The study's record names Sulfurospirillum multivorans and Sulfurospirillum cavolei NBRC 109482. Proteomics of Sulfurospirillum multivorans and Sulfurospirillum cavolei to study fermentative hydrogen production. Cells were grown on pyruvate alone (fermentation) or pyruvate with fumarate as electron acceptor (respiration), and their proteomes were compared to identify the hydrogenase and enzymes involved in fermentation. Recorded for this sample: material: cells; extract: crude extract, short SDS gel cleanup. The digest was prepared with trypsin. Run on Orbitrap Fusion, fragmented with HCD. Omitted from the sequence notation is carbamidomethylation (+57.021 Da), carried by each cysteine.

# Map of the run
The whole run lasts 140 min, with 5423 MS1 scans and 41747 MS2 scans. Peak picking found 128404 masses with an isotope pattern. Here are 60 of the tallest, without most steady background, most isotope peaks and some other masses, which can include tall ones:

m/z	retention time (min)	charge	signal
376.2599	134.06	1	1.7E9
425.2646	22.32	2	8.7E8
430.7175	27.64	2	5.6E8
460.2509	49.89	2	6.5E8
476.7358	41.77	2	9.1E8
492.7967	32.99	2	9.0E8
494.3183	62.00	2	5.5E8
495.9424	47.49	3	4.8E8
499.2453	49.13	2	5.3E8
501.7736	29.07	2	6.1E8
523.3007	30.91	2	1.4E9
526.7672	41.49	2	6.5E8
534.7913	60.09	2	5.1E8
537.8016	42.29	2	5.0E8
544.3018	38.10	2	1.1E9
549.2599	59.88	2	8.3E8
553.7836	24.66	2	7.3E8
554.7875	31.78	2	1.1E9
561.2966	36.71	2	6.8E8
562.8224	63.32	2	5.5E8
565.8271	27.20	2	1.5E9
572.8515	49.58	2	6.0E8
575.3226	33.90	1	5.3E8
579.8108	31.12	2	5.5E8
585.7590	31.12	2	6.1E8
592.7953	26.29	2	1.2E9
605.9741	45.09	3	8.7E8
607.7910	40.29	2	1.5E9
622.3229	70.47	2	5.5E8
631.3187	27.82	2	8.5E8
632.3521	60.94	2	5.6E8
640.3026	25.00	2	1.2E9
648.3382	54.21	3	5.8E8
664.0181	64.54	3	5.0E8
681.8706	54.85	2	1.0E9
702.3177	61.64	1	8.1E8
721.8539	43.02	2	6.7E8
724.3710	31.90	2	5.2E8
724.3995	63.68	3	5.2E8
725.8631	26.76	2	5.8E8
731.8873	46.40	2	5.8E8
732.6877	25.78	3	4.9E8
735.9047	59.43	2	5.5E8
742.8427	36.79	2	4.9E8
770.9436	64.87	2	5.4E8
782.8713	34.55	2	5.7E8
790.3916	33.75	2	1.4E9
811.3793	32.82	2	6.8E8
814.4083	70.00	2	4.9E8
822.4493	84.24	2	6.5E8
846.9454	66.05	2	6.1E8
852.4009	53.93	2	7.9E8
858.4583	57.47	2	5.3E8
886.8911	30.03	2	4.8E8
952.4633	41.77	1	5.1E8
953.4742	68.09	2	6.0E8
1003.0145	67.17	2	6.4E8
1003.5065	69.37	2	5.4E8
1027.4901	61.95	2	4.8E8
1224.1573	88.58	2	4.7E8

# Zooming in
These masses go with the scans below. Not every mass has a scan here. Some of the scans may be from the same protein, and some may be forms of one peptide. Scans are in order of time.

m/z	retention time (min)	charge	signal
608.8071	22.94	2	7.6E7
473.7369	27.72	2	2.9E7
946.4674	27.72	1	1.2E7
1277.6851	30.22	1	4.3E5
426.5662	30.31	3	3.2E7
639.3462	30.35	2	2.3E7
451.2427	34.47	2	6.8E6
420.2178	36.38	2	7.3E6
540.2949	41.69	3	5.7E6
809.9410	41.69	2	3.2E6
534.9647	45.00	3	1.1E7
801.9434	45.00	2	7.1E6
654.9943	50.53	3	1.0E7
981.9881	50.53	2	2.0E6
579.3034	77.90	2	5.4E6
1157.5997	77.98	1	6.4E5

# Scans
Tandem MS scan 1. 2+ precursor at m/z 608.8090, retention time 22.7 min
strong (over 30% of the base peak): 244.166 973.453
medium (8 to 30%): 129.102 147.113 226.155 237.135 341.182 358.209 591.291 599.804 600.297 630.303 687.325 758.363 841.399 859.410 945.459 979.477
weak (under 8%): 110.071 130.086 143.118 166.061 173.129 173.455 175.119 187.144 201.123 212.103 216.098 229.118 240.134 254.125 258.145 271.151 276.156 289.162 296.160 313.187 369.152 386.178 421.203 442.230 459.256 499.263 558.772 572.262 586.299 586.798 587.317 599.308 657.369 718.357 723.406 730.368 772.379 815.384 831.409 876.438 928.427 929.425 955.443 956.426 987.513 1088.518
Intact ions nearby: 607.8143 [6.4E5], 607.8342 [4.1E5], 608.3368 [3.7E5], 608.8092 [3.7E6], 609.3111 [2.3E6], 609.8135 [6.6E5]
Putative IDs:
1. NRDLMGATNPK (prob. 0.99)
Labelled peaks: [(147.113, "y(1)"), (244.166, "y(2)"), (358.209, "y(3)"), (459.256, "y(4)"), (587.317, "y(6)"), (718.357, "y(7)"), (271.151, "b(2)"), (386.178, "b(3)"), (499.263, "b(4)"), (630.303, "b(5)"), (687.325, "b(6)"), (758.363, "b(7)"), (859.410, "b(8)"), (973.453, "b(9)"), (129.102, "y(1)-H2O"), (130.086, "y(1)-NH3"), (226.155, "y(2)-H2O"), (341.182, "y(3)-NH3"), (442.230, "y(4)-NH3"), (254.125, "b(2)-NH3"), (369.152, "b(3)-NH3"), (841.399, "b(8)-H2O"), (421.203, "b(8)-H2O++"), (955.443, "b(9)-H2O"), (956.426, "b(9)-NH3"), (730.368, "a(7)"), (945.459, "a(9)"), (599.804, "p-H2O++"), (600.297, "p-NH3++"), (201.123, "internal-DL-CO"), (212.103, "internal-NP"), (216.098, "internal-TN"), (229.118, "internal-DL")]

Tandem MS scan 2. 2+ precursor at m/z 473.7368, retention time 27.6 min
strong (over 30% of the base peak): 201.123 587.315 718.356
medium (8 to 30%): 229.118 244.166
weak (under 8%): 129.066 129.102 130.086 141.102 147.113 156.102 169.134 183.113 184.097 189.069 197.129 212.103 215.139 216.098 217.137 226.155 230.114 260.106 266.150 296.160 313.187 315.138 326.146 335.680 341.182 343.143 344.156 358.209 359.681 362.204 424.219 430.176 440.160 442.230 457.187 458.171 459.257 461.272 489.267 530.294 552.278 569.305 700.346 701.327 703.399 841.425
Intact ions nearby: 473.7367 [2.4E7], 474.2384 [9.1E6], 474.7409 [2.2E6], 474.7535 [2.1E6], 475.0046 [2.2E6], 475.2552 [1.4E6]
Relative to scan 1, the neutral mass is about 270.14 Da lighter. Recurring here: that scan's y(1), y(2), y(3), y(4), y(6) and y(7). Shifted by that mass: that scan's b(4) to 229.118 (b(2) here).
Putative IDs:
1. DLMGATNPK (prob. 0.99)
Labelled peaks: [(147.113, "y(1)"), (244.166, "y(2)"), (358.209, "y(3)"), (459.257, "y(4)"), (530.294, "y(5)"), (587.315, "y(6)"), (718.356, "y(7)"), (359.681, "y(7)++"), (229.118, "b(2)"), (129.102, "y(1)-H2O"), (130.086, "y(1)-NH3"), (226.155, "y(2)-H2O"), (341.182, "y(3)-NH3"), (442.230, "y(4)-NH3"), (569.305, "y(6)-H2O"), (700.346, "y(7)-H2O"), (701.327, "y(7)-NH3"), (201.123, "a(2)"), (129.066, "internal-GA"), (189.069, "internal-MG"), (212.103, "internal-NP"), (216.098, "internal-TN"), (230.114, "internal-GAT"), (260.106, "internal-MGA"), (344.156, "internal-GATN")]

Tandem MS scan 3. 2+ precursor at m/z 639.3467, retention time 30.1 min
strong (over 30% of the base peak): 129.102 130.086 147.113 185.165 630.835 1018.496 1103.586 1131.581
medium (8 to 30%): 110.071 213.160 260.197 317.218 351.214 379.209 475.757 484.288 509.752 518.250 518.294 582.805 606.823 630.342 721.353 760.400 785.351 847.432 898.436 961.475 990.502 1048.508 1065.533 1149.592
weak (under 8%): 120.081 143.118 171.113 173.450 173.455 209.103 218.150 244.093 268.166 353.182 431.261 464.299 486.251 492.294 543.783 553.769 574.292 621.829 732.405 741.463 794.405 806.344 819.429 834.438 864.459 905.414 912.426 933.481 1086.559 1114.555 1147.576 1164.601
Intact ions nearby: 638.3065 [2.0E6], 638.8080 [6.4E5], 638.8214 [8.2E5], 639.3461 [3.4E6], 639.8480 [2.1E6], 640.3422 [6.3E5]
Putative IDs:
1. IVDRFESNGLK (prob. 0.99)
Labelled peaks: [(147.113, "y(1)"), (260.197, "y(2)"), (317.218, "y(3)"), (431.261, "y(4)"), (518.294, "y(5)"), (794.405, "y(7)"), (475.757, "y(8)++"), (1065.533, "y(9)"), (1164.601, "y(10)"), (582.805, "y(10)++"), (213.160, "b(2)"), (484.288, "b(4)"), (760.400, "b(6)"), (847.432, "b(7)"), (961.475, "b(8)"), (1018.496, "b(9)"), (509.752, "b(9)++"), (1131.581, "b(10)"), (129.102, "y(1)-H2O"), (130.086, "y(1)-NH3"), (933.481, "y(8)-NH3"), (1048.508, "y(9)-NH3"), (1147.576, "y(10)-NH3"), (574.292, "y(10)-NH3++"), (1114.555, "b(10)-NH3"), (185.165, "a(2)"), (732.405, "a(6)"), (990.502, "a(9)"), (1103.586, "a(10)"), (630.342, "p-H2O++"), (630.835, "p-NH3++"), (143.118, "internal-GL-CO"), (171.113, "internal-GL"), (120.081, "immonium F")]

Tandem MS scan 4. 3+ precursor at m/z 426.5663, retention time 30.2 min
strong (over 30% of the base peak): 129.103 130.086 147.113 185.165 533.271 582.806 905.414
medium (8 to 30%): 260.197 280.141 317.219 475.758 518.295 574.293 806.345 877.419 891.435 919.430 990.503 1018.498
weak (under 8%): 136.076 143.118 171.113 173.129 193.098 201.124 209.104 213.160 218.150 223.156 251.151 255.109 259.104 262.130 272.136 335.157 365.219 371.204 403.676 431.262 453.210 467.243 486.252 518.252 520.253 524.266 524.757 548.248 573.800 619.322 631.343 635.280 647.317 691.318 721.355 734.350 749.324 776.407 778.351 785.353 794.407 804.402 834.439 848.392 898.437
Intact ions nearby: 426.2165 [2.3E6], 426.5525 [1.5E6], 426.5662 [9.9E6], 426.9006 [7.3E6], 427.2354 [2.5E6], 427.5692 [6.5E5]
The same neutral mass as scan 3, in a different charge state and at about the same time. The peaks in common include that scan's y(1), y(2), y(3), y(4), y(5), y(7), y(8)++ and y(10)++.
Putative IDs:
1. IVDRFESNGLK (prob. 0.99)
Labelled peaks: [(147.113, "y(1)"), (260.197, "y(2)"), (317.219, "y(3)"), (431.262, "y(4)"), (518.295, "y(5)"), (794.407, "y(7)"), (475.758, "y(8)++"), (533.271, "y(9)++"), (582.806, "y(10)++"), (213.160, "b(2)"), (1018.498, "b(9)"), (129.103, "y(1)-H2O"), (130.086, "y(1)-NH3"), (467.243, "y(8)-NH3++"), (524.266, "y(9)-H2O++"), (524.757, "y(9)-NH3++"), (573.800, "y(10)-H2O++"), (574.293, "y(10)-NH3++"), (185.165, "a(2)"), (990.503, "a(9)"), (143.118, "internal-GL-CO"), (171.113, "internal-GL"), (259.104, "internal-SNG"), (272.136, "internal-DR"), (371.204, "internal-VDR"), (520.253, "internal-RFES"), (548.248, "internal-DRFE")]

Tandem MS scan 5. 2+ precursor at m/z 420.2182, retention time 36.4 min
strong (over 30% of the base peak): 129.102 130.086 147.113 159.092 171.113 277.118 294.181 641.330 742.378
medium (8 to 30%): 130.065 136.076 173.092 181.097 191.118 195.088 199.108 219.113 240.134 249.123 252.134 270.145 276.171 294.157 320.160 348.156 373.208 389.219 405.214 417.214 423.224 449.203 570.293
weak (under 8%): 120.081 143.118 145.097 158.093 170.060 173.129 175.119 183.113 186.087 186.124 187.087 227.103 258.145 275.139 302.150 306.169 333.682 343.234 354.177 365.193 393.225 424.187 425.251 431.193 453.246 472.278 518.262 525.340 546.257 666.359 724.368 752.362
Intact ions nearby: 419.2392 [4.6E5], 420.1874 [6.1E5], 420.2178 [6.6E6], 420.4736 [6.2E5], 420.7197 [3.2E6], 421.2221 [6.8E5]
Putative IDs:
1. PTAFEFK (prob. 0.99)
Labelled peaks: [(147.113, "y(1)"), (294.181, "y(2)"), (423.224, "y(3)"), (570.293, "y(4)"), (641.330, "y(5)"), (742.378, "y(6)"), (199.108, "b(2)"), (270.145, "b(3)"), (417.214, "b(4)"), (546.257, "b(5)"), (129.102, "y(1)-H2O"), (130.086, "y(1)-NH3"), (276.171, "y(2)-H2O"), (405.214, "y(3)-H2O"), (724.368, "y(6)-H2O"), (181.097, "b(2)-H2O"), (252.134, "b(3)-H2O"), (171.113, "a(2)"), (389.219, "a(4)"), (518.262, "a(5)"), (145.097, "internal-TA-CO"), (173.092, "internal-TA"), (191.118, "internal-AF-CO"), (219.113, "internal-AF"), (249.123, "internal-FE-CO"), (277.118, "internal-FE"), (302.150, "internal-TAF-H2O"), (320.160, "internal-TAF"), (348.156, "internal-AFE"), (424.187, "internal-FEF"), (449.203, "internal-TAFE"), (120.081, "immonium F")]

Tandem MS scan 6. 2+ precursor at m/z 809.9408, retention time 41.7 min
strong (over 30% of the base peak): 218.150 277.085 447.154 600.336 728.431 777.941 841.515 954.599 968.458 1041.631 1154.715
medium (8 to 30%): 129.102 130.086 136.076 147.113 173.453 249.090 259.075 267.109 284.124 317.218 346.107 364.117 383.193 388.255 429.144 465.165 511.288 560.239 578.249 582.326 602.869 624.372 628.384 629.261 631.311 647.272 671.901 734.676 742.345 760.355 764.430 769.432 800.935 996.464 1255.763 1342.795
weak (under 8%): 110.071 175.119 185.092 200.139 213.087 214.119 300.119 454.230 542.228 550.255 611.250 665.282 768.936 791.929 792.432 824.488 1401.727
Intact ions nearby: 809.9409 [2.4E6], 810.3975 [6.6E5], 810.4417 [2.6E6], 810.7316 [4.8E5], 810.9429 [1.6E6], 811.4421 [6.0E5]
Putative IDs:
1. M(+15.99)ESTLSIIKPDAVAK (prob. 0.99)
Labelled peaks: [(147.113, "y(1)"), (218.150, "y(2)"), (317.218, "y(3)"), (388.255, "y(4)"), (600.336, "y(6)"), (728.431, "y(7)"), (841.515, "y(8)"), (954.599, "y(9)"), (1041.631, "y(10)"), (1154.715, "y(11)"), (1255.763, "y(12)"), (628.384, "y(12)++"), (1342.795, "y(13)"), (671.901, "y(13)++"), (277.085, "b(2)"), (364.117, "b(3)"), (465.165, "b(4)"), (578.249, "b(5)"), (665.282, "b(6)"), (1401.727, "b(13)"), (129.102, "y(1)-H2O"), (130.086, "y(1)-NH3"), (200.139, "y(2)-H2O"), (582.326, "y(6)-H2O"), (824.488, "y(8)-NH3"), (213.087, "b(2)-CH4SO"), (259.075, "b(2)-H2O"), (300.119, "b(3)-CH4SO"), (346.107, "b(3)-H2O"), (447.154, "b(4)-H2O"), (560.239, "b(5)-H2O"), (647.272, "b(6)-H2O"), (760.355, "b(7)-H2O"), (249.090, "a(2)"), (550.255, "a(5)"), (777.941, "p-CH4SO++"), (800.935, "p-H2O++"), (284.124, "internal-PDA"), (383.193, "internal-PDAV"), (454.230, "internal-PDAVA")]

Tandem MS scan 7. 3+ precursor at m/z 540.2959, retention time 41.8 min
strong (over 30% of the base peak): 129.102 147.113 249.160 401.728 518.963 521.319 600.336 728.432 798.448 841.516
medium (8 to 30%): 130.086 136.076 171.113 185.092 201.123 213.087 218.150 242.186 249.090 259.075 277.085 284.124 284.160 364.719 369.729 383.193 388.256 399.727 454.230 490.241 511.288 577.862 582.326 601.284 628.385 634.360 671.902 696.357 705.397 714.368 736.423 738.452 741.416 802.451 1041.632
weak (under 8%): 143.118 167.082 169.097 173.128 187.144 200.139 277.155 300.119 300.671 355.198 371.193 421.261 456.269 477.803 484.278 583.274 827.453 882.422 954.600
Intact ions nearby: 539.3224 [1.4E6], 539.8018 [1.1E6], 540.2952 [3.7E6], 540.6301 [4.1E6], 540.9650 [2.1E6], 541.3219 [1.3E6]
The same neutral mass as scan 6, in a different charge state and at about the same time. The peaks in common include that scan's y(4), y(6), y(7), y(8), y(9), y(10), y(12)++ and y(13)++.
Putative IDs:
1. M(+15.99)ESTLSIIKPDAVAK (prob. 0.99)
Labelled peaks: [(147.113, "y(1)"), (218.150, "y(2)"), (388.256, "y(4)"), (600.336, "y(6)"), (300.671, "y(6)++"), (728.432, "y(7)"), (364.719, "y(7)++"), (841.516, "y(8)"), (421.261, "y(8)++"), (954.600, "y(9)"), (477.803, "y(9)++"), (1041.632, "y(10)"), (521.319, "y(10)++"), (577.862, "y(11)++"), (628.385, "y(12)++"), (671.902, "y(13)++"), (736.423, "y(14)++"), (277.085, "b(2)"), (129.102, "y(1)-H2O"), (130.086, "y(1)-NH3"), (200.139, "y(2)-H2O"), (201.123, "y(2)-NH3"), (582.326, "y(6)-H2O"), (213.087, "b(2)-CH4SO"), (259.075, "b(2)-H2O"), (300.119, "b(3)-CH4SO"), (601.284, "b(6)-CH4SO"), (714.368, "b(7)-CH4SO"), (827.453, "b(8)-CH4SO"), (249.090, "a(2)"), (518.963, "p-CH4SO+++"), (143.118, "internal-AV-CO"), (171.113, "internal-AV"), (242.186, "internal-IK"), (284.124, "internal-PDA"), (383.193, "internal-PDAV"), (454.230, "internal-PDAVA")]

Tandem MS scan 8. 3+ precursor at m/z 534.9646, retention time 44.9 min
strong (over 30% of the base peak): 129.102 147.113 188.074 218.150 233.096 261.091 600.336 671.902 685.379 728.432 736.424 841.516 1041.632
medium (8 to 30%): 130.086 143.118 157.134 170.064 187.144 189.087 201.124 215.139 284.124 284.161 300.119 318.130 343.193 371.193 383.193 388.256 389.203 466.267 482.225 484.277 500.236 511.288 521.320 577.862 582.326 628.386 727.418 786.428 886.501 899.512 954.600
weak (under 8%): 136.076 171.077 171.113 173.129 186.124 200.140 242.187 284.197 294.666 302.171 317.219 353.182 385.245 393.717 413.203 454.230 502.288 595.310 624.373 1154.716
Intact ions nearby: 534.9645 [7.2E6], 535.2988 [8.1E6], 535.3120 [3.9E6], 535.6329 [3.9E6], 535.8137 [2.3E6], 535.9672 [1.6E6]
Compared with scan 7, the neutral mass is about 15.99 Da lighter. Recurring here: scan 7's y(8), y(9), y(10), y(10)++, y(11)++, y(12)++, y(13)++ and y(14)++. Moved by the same mass: that scan's b(2) to 261.091.
Putative IDs:
1. MESTLSIIKPDAVAK (prob. 0.99)
Labelled peaks: [(147.113, "y(1)"), (218.150, "y(2)"), (317.219, "y(3)"), (388.256, "y(4)"), (600.336, "y(6)"), (728.432, "y(7)"), (841.516, "y(8)"), (954.600, "y(9)"), (1041.632, "y(10)"), (521.320, "y(10)++"), (1154.716, "y(11)"), (577.862, "y(11)++"), (628.386, "y(12)++"), (671.902, "y(13)++"), (736.424, "y(14)++"), (261.091, "b(2)"), (129.102, "y(1)-H2O"), (130.086, "y(1)-NH3"), (200.140, "y(2)-H2O"), (201.124, "y(2)-NH3"), (582.326, "y(6)-H2O"), (727.418, "y(14)-H2O++"), (233.096, "a(2)"), (143.118, "internal-AV-CO"), (171.077, "internal-ST-H2O"), (171.113, "internal-AV"), (187.144, "internal-TL-CO"), (189.087, "internal-ST"), (215.139, "internal-TL"), (242.187, "internal-IK"), (284.124, "internal-PDA"), (284.161, "internal-STL-H2O"), (300.119, "internal-EST-H2O"), (302.171, "internal-STL"), (318.130, "internal-EST"), (383.193, "internal-PDAV"), (389.203, "internal-STLS"), (454.230, "internal-PDAVA")]

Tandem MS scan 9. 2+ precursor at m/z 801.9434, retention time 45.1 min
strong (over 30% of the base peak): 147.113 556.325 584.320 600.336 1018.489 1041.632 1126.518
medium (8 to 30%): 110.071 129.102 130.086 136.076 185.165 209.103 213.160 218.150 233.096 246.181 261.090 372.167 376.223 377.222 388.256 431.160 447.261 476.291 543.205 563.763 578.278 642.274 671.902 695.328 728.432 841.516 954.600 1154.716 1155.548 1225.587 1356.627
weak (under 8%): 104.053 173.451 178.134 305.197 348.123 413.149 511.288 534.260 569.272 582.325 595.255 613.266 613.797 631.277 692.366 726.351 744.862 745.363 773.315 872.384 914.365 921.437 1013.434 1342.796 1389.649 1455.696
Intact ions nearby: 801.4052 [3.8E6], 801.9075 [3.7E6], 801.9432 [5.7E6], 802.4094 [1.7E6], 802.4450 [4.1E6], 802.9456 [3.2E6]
Same neutral mass as scan 8, in a different charge state and at about the same time. Recurring here: that scan's y(4), y(6), y(7), y(8), y(9), y(10), y(11) and y(13)++.
Putative IDs:
1. MESTLSIIKPDAVAK (prob. 0.99)
Labelled peaks: [(147.113, "y(1)"), (218.150, "y(2)"), (388.256, "y(4)"), (600.336, "y(6)"), (728.432, "y(7)"), (841.516, "y(8)"), (954.600, "y(9)"), (1041.632, "y(10)"), (1154.716, "y(11)"), (1342.796, "y(13)"), (671.902, "y(13)++"), (261.090, "b(2)"), (348.123, "b(3)"), (129.102, "y(1)-H2O"), (130.086, "y(1)-NH3"), (582.325, "y(6)-H2O"), (431.160, "b(4)-H2O"), (631.277, "b(6)-H2O"), (233.096, "a(2)"), (104.053, "immonium M")]

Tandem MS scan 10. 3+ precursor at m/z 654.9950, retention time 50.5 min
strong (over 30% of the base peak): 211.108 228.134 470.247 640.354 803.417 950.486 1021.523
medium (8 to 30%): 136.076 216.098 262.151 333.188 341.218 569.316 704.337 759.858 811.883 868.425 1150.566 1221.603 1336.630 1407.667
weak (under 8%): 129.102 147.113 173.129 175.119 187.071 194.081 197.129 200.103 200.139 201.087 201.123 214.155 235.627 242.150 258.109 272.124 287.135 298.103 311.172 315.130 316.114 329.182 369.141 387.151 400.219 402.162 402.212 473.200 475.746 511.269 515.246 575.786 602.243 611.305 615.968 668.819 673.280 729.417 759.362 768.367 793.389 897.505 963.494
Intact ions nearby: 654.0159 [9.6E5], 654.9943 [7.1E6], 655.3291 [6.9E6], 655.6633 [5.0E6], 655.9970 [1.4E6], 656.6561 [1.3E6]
Putative IDs:
1. VQLSQADAEAFYAVHASR (prob. 0.99)
Labelled peaks: [(175.119, "y(1)"), (262.151, "y(2)"), (333.188, "y(3)"), (470.247, "y(4)"), (235.627, "y(4)++"), (569.316, "y(5)"), (640.354, "y(6)"), (803.417, "y(7)"), (402.212, "y(7)++"), (950.486, "y(8)"), (475.746, "y(8)++"), (1021.523, "y(9)"), (511.269, "y(9)++"), (1150.566, "y(10)"), (575.786, "y(10)++"), (1221.603, "y(11)"), (611.305, "y(11)++"), (1336.630, "y(12)"), (668.819, "y(12)++"), (1407.667, "y(13)"), (704.337, "y(13)++"), (768.367, "y(14)++"), (811.883, "y(15)++"), (868.425, "y(16)++"), (228.134, "b(2)"), (341.218, "b(3)"), (759.362, "y(14)-H2O++"), (759.858, "y(14)-NH3++"), (211.108, "b(2)-NH3"), (200.139, "a(2)"), (173.129, "internal-LS-CO"), (187.071, "internal-AD"), (200.103, "internal-QA"), (201.087, "internal-AE"), (201.123, "internal-LS"), (214.155, "internal-QL-CO"), (216.098, "internal-SQ"), (242.150, "internal-QL"), (258.109, "internal-ADA"), (272.124, "internal-AEA"), (287.135, "internal-SQA"), (298.103, "internal-DAE-H2O"), (311.172, "internal-QLS-H2O"), (315.130, "internal-QAD"), (316.114, "internal-DAE"), (329.182, "internal-QLS"), (387.151, "internal-ADAE"), (400.219, "internal-LSQA"), (402.162, "internal-SQAD"), (136.076, "immonium Y")]

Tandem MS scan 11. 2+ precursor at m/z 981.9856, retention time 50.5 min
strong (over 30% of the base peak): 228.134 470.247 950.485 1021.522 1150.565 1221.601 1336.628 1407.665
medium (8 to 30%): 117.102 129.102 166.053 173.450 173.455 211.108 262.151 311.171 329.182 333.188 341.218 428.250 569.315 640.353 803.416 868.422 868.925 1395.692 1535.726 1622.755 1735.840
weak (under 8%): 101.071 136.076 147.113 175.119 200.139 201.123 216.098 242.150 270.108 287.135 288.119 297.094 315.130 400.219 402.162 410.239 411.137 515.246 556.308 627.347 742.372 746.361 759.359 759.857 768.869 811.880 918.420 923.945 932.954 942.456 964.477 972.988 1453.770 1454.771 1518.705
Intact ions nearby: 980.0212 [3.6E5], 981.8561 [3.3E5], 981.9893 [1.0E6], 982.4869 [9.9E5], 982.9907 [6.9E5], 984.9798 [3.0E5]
The same neutral mass as scan 10, in a different charge state and at about the same time. Recurring here: scan 10's y(8), y(9), y(10), y(11), y(12), y(13), y(15)++ and y(16)++.
Putative IDs:
1. VQLSQADAEAFYAVHASR (prob. 0.99)
Labelled peaks: [(175.119, "y(1)"), (262.151, "y(2)"), (333.188, "y(3)"), (470.247, "y(4)"), (569.315, "y(5)"), (640.353, "y(6)"), (803.416, "y(7)"), (950.485, "y(8)"), (1021.522, "y(9)"), (1150.565, "y(10)"), (1221.601, "y(11)"), (1336.628, "y(12)"), (1407.665, "y(13)"), (1535.726, "y(14)"), (1622.755, "y(15)"), (811.880, "y(15)++"), (1735.840, "y(16)"), (868.422, "y(16)++"), (228.134, "b(2)"), (341.218, "b(3)"), (428.250, "b(4)"), (556.308, "b(5)"), (627.347, "b(6)"), (742.372, "b(7)"), (942.456, "b(9)"), (1518.705, "y(14)-NH3"), (759.359, "y(14)-H2O++"), (759.857, "y(14)-NH3++"), (923.945, "y(17)-NH3++"), (211.108, "b(2)-NH3"), (410.239, "b(4)-H2O"), (200.139, "a(2)"), (972.988, "p-H2O++"), (201.123, "internal-LS"), (216.098, "internal-SQ"), (242.150, "internal-QL"), (287.135, "internal-SQA"), (311.171, "internal-QLS-H2O"), (315.130, "internal-QAD"), (329.182, "internal-QLS"), (400.219, "internal-LSQA"), (402.162, "internal-SQAD"), (101.071, "immonium Q"), (136.076, "immonium Y"), (868.925, "y(16)++ M+1")]

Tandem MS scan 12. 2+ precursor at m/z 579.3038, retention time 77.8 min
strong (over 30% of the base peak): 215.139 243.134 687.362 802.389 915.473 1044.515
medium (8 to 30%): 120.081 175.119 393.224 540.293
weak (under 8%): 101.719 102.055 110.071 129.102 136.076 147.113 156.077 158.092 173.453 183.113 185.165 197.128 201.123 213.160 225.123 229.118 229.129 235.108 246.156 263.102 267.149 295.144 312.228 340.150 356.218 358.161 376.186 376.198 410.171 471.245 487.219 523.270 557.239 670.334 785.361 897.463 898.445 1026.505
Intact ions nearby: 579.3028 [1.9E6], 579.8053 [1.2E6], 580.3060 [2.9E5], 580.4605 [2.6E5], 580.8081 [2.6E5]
Putative IDs:
1. IEIDFFFAR (prob. 0.99)
Labelled peaks: [(175.119, "y(1)"), (246.156, "y(2)"), (393.224, "y(3)"), (540.293, "y(4)"), (687.362, "y(5)"), (802.389, "y(6)"), (915.473, "y(7)"), (1044.515, "y(8)"), (243.134, "b(2)"), (356.218, "b(3)"), (471.245, "b(4)"), (158.092, "y(1)-NH3"), (229.129, "y(2)-NH3"), (376.198, "y(3)-NH3"), (523.270, "y(4)-NH3"), (670.334, "y(5)-NH3"), (785.361, "y(6)-NH3"), (897.463, "y(7)-H2O"), (898.445, "y(7)-NH3"), (1026.505, "y(8)-H2O"), (225.123, "b(2)-H2O"), (215.139, "a(2)"), (201.123, "internal-ID-CO"), (229.118, "internal-ID"), (235.108, "internal-DF-CO"), (263.102, "internal-DF"), (267.149, "internal-FF-CO"), (295.144, "internal-FF"), (340.150, "internal-EID-H2O"), (358.161, "internal-EID"), (376.186, "internal-IDF"), (410.171, "internal-DFF"), (557.239, "internal-DFFF"), (102.055, "immonium E"), (120.081, "immonium F")]

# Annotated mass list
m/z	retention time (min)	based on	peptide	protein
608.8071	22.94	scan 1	NRDLMGATNPK	ndk
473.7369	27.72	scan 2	DLMGATNPK	ndk
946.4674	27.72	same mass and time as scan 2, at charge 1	DLMGATNPK	ndk
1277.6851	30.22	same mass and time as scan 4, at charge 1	IVDRFESNGLK	ndk
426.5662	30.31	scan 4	IVDRFESNGLK	ndk
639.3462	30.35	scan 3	IVDRFESNGLK	ndk
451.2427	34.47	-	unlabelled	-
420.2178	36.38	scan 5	PTAFEFK	glnA
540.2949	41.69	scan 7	M(+15.99)ESTLSIIKPDAVAK	ndk
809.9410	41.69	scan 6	M(+15.99)ESTLSIIKPDAVAK	ndk
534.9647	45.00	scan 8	MESTLSIIKPDAVAK	ndk
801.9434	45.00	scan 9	MESTLSIIKPDAVAK	ndk
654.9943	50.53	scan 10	VQLSQADAEAFYAVHASR	ndk
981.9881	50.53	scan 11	VQLSQADAEAFYAVHASR	ndk
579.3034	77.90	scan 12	IEIDFFFAR	ndk
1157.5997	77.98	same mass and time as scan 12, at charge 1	IEIDFFFAR	ndk

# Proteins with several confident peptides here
- Scans 1, 2, 3, 4, 6, 7, 8, 9, 10, 11 and 12: 6 peptides of Nucleoside diphosphate kinase (ndk, A0AA86AJ08). These scans cover residues 1-15, 21-31, 38-55, 84-94 and 125-133 of its 137 residues.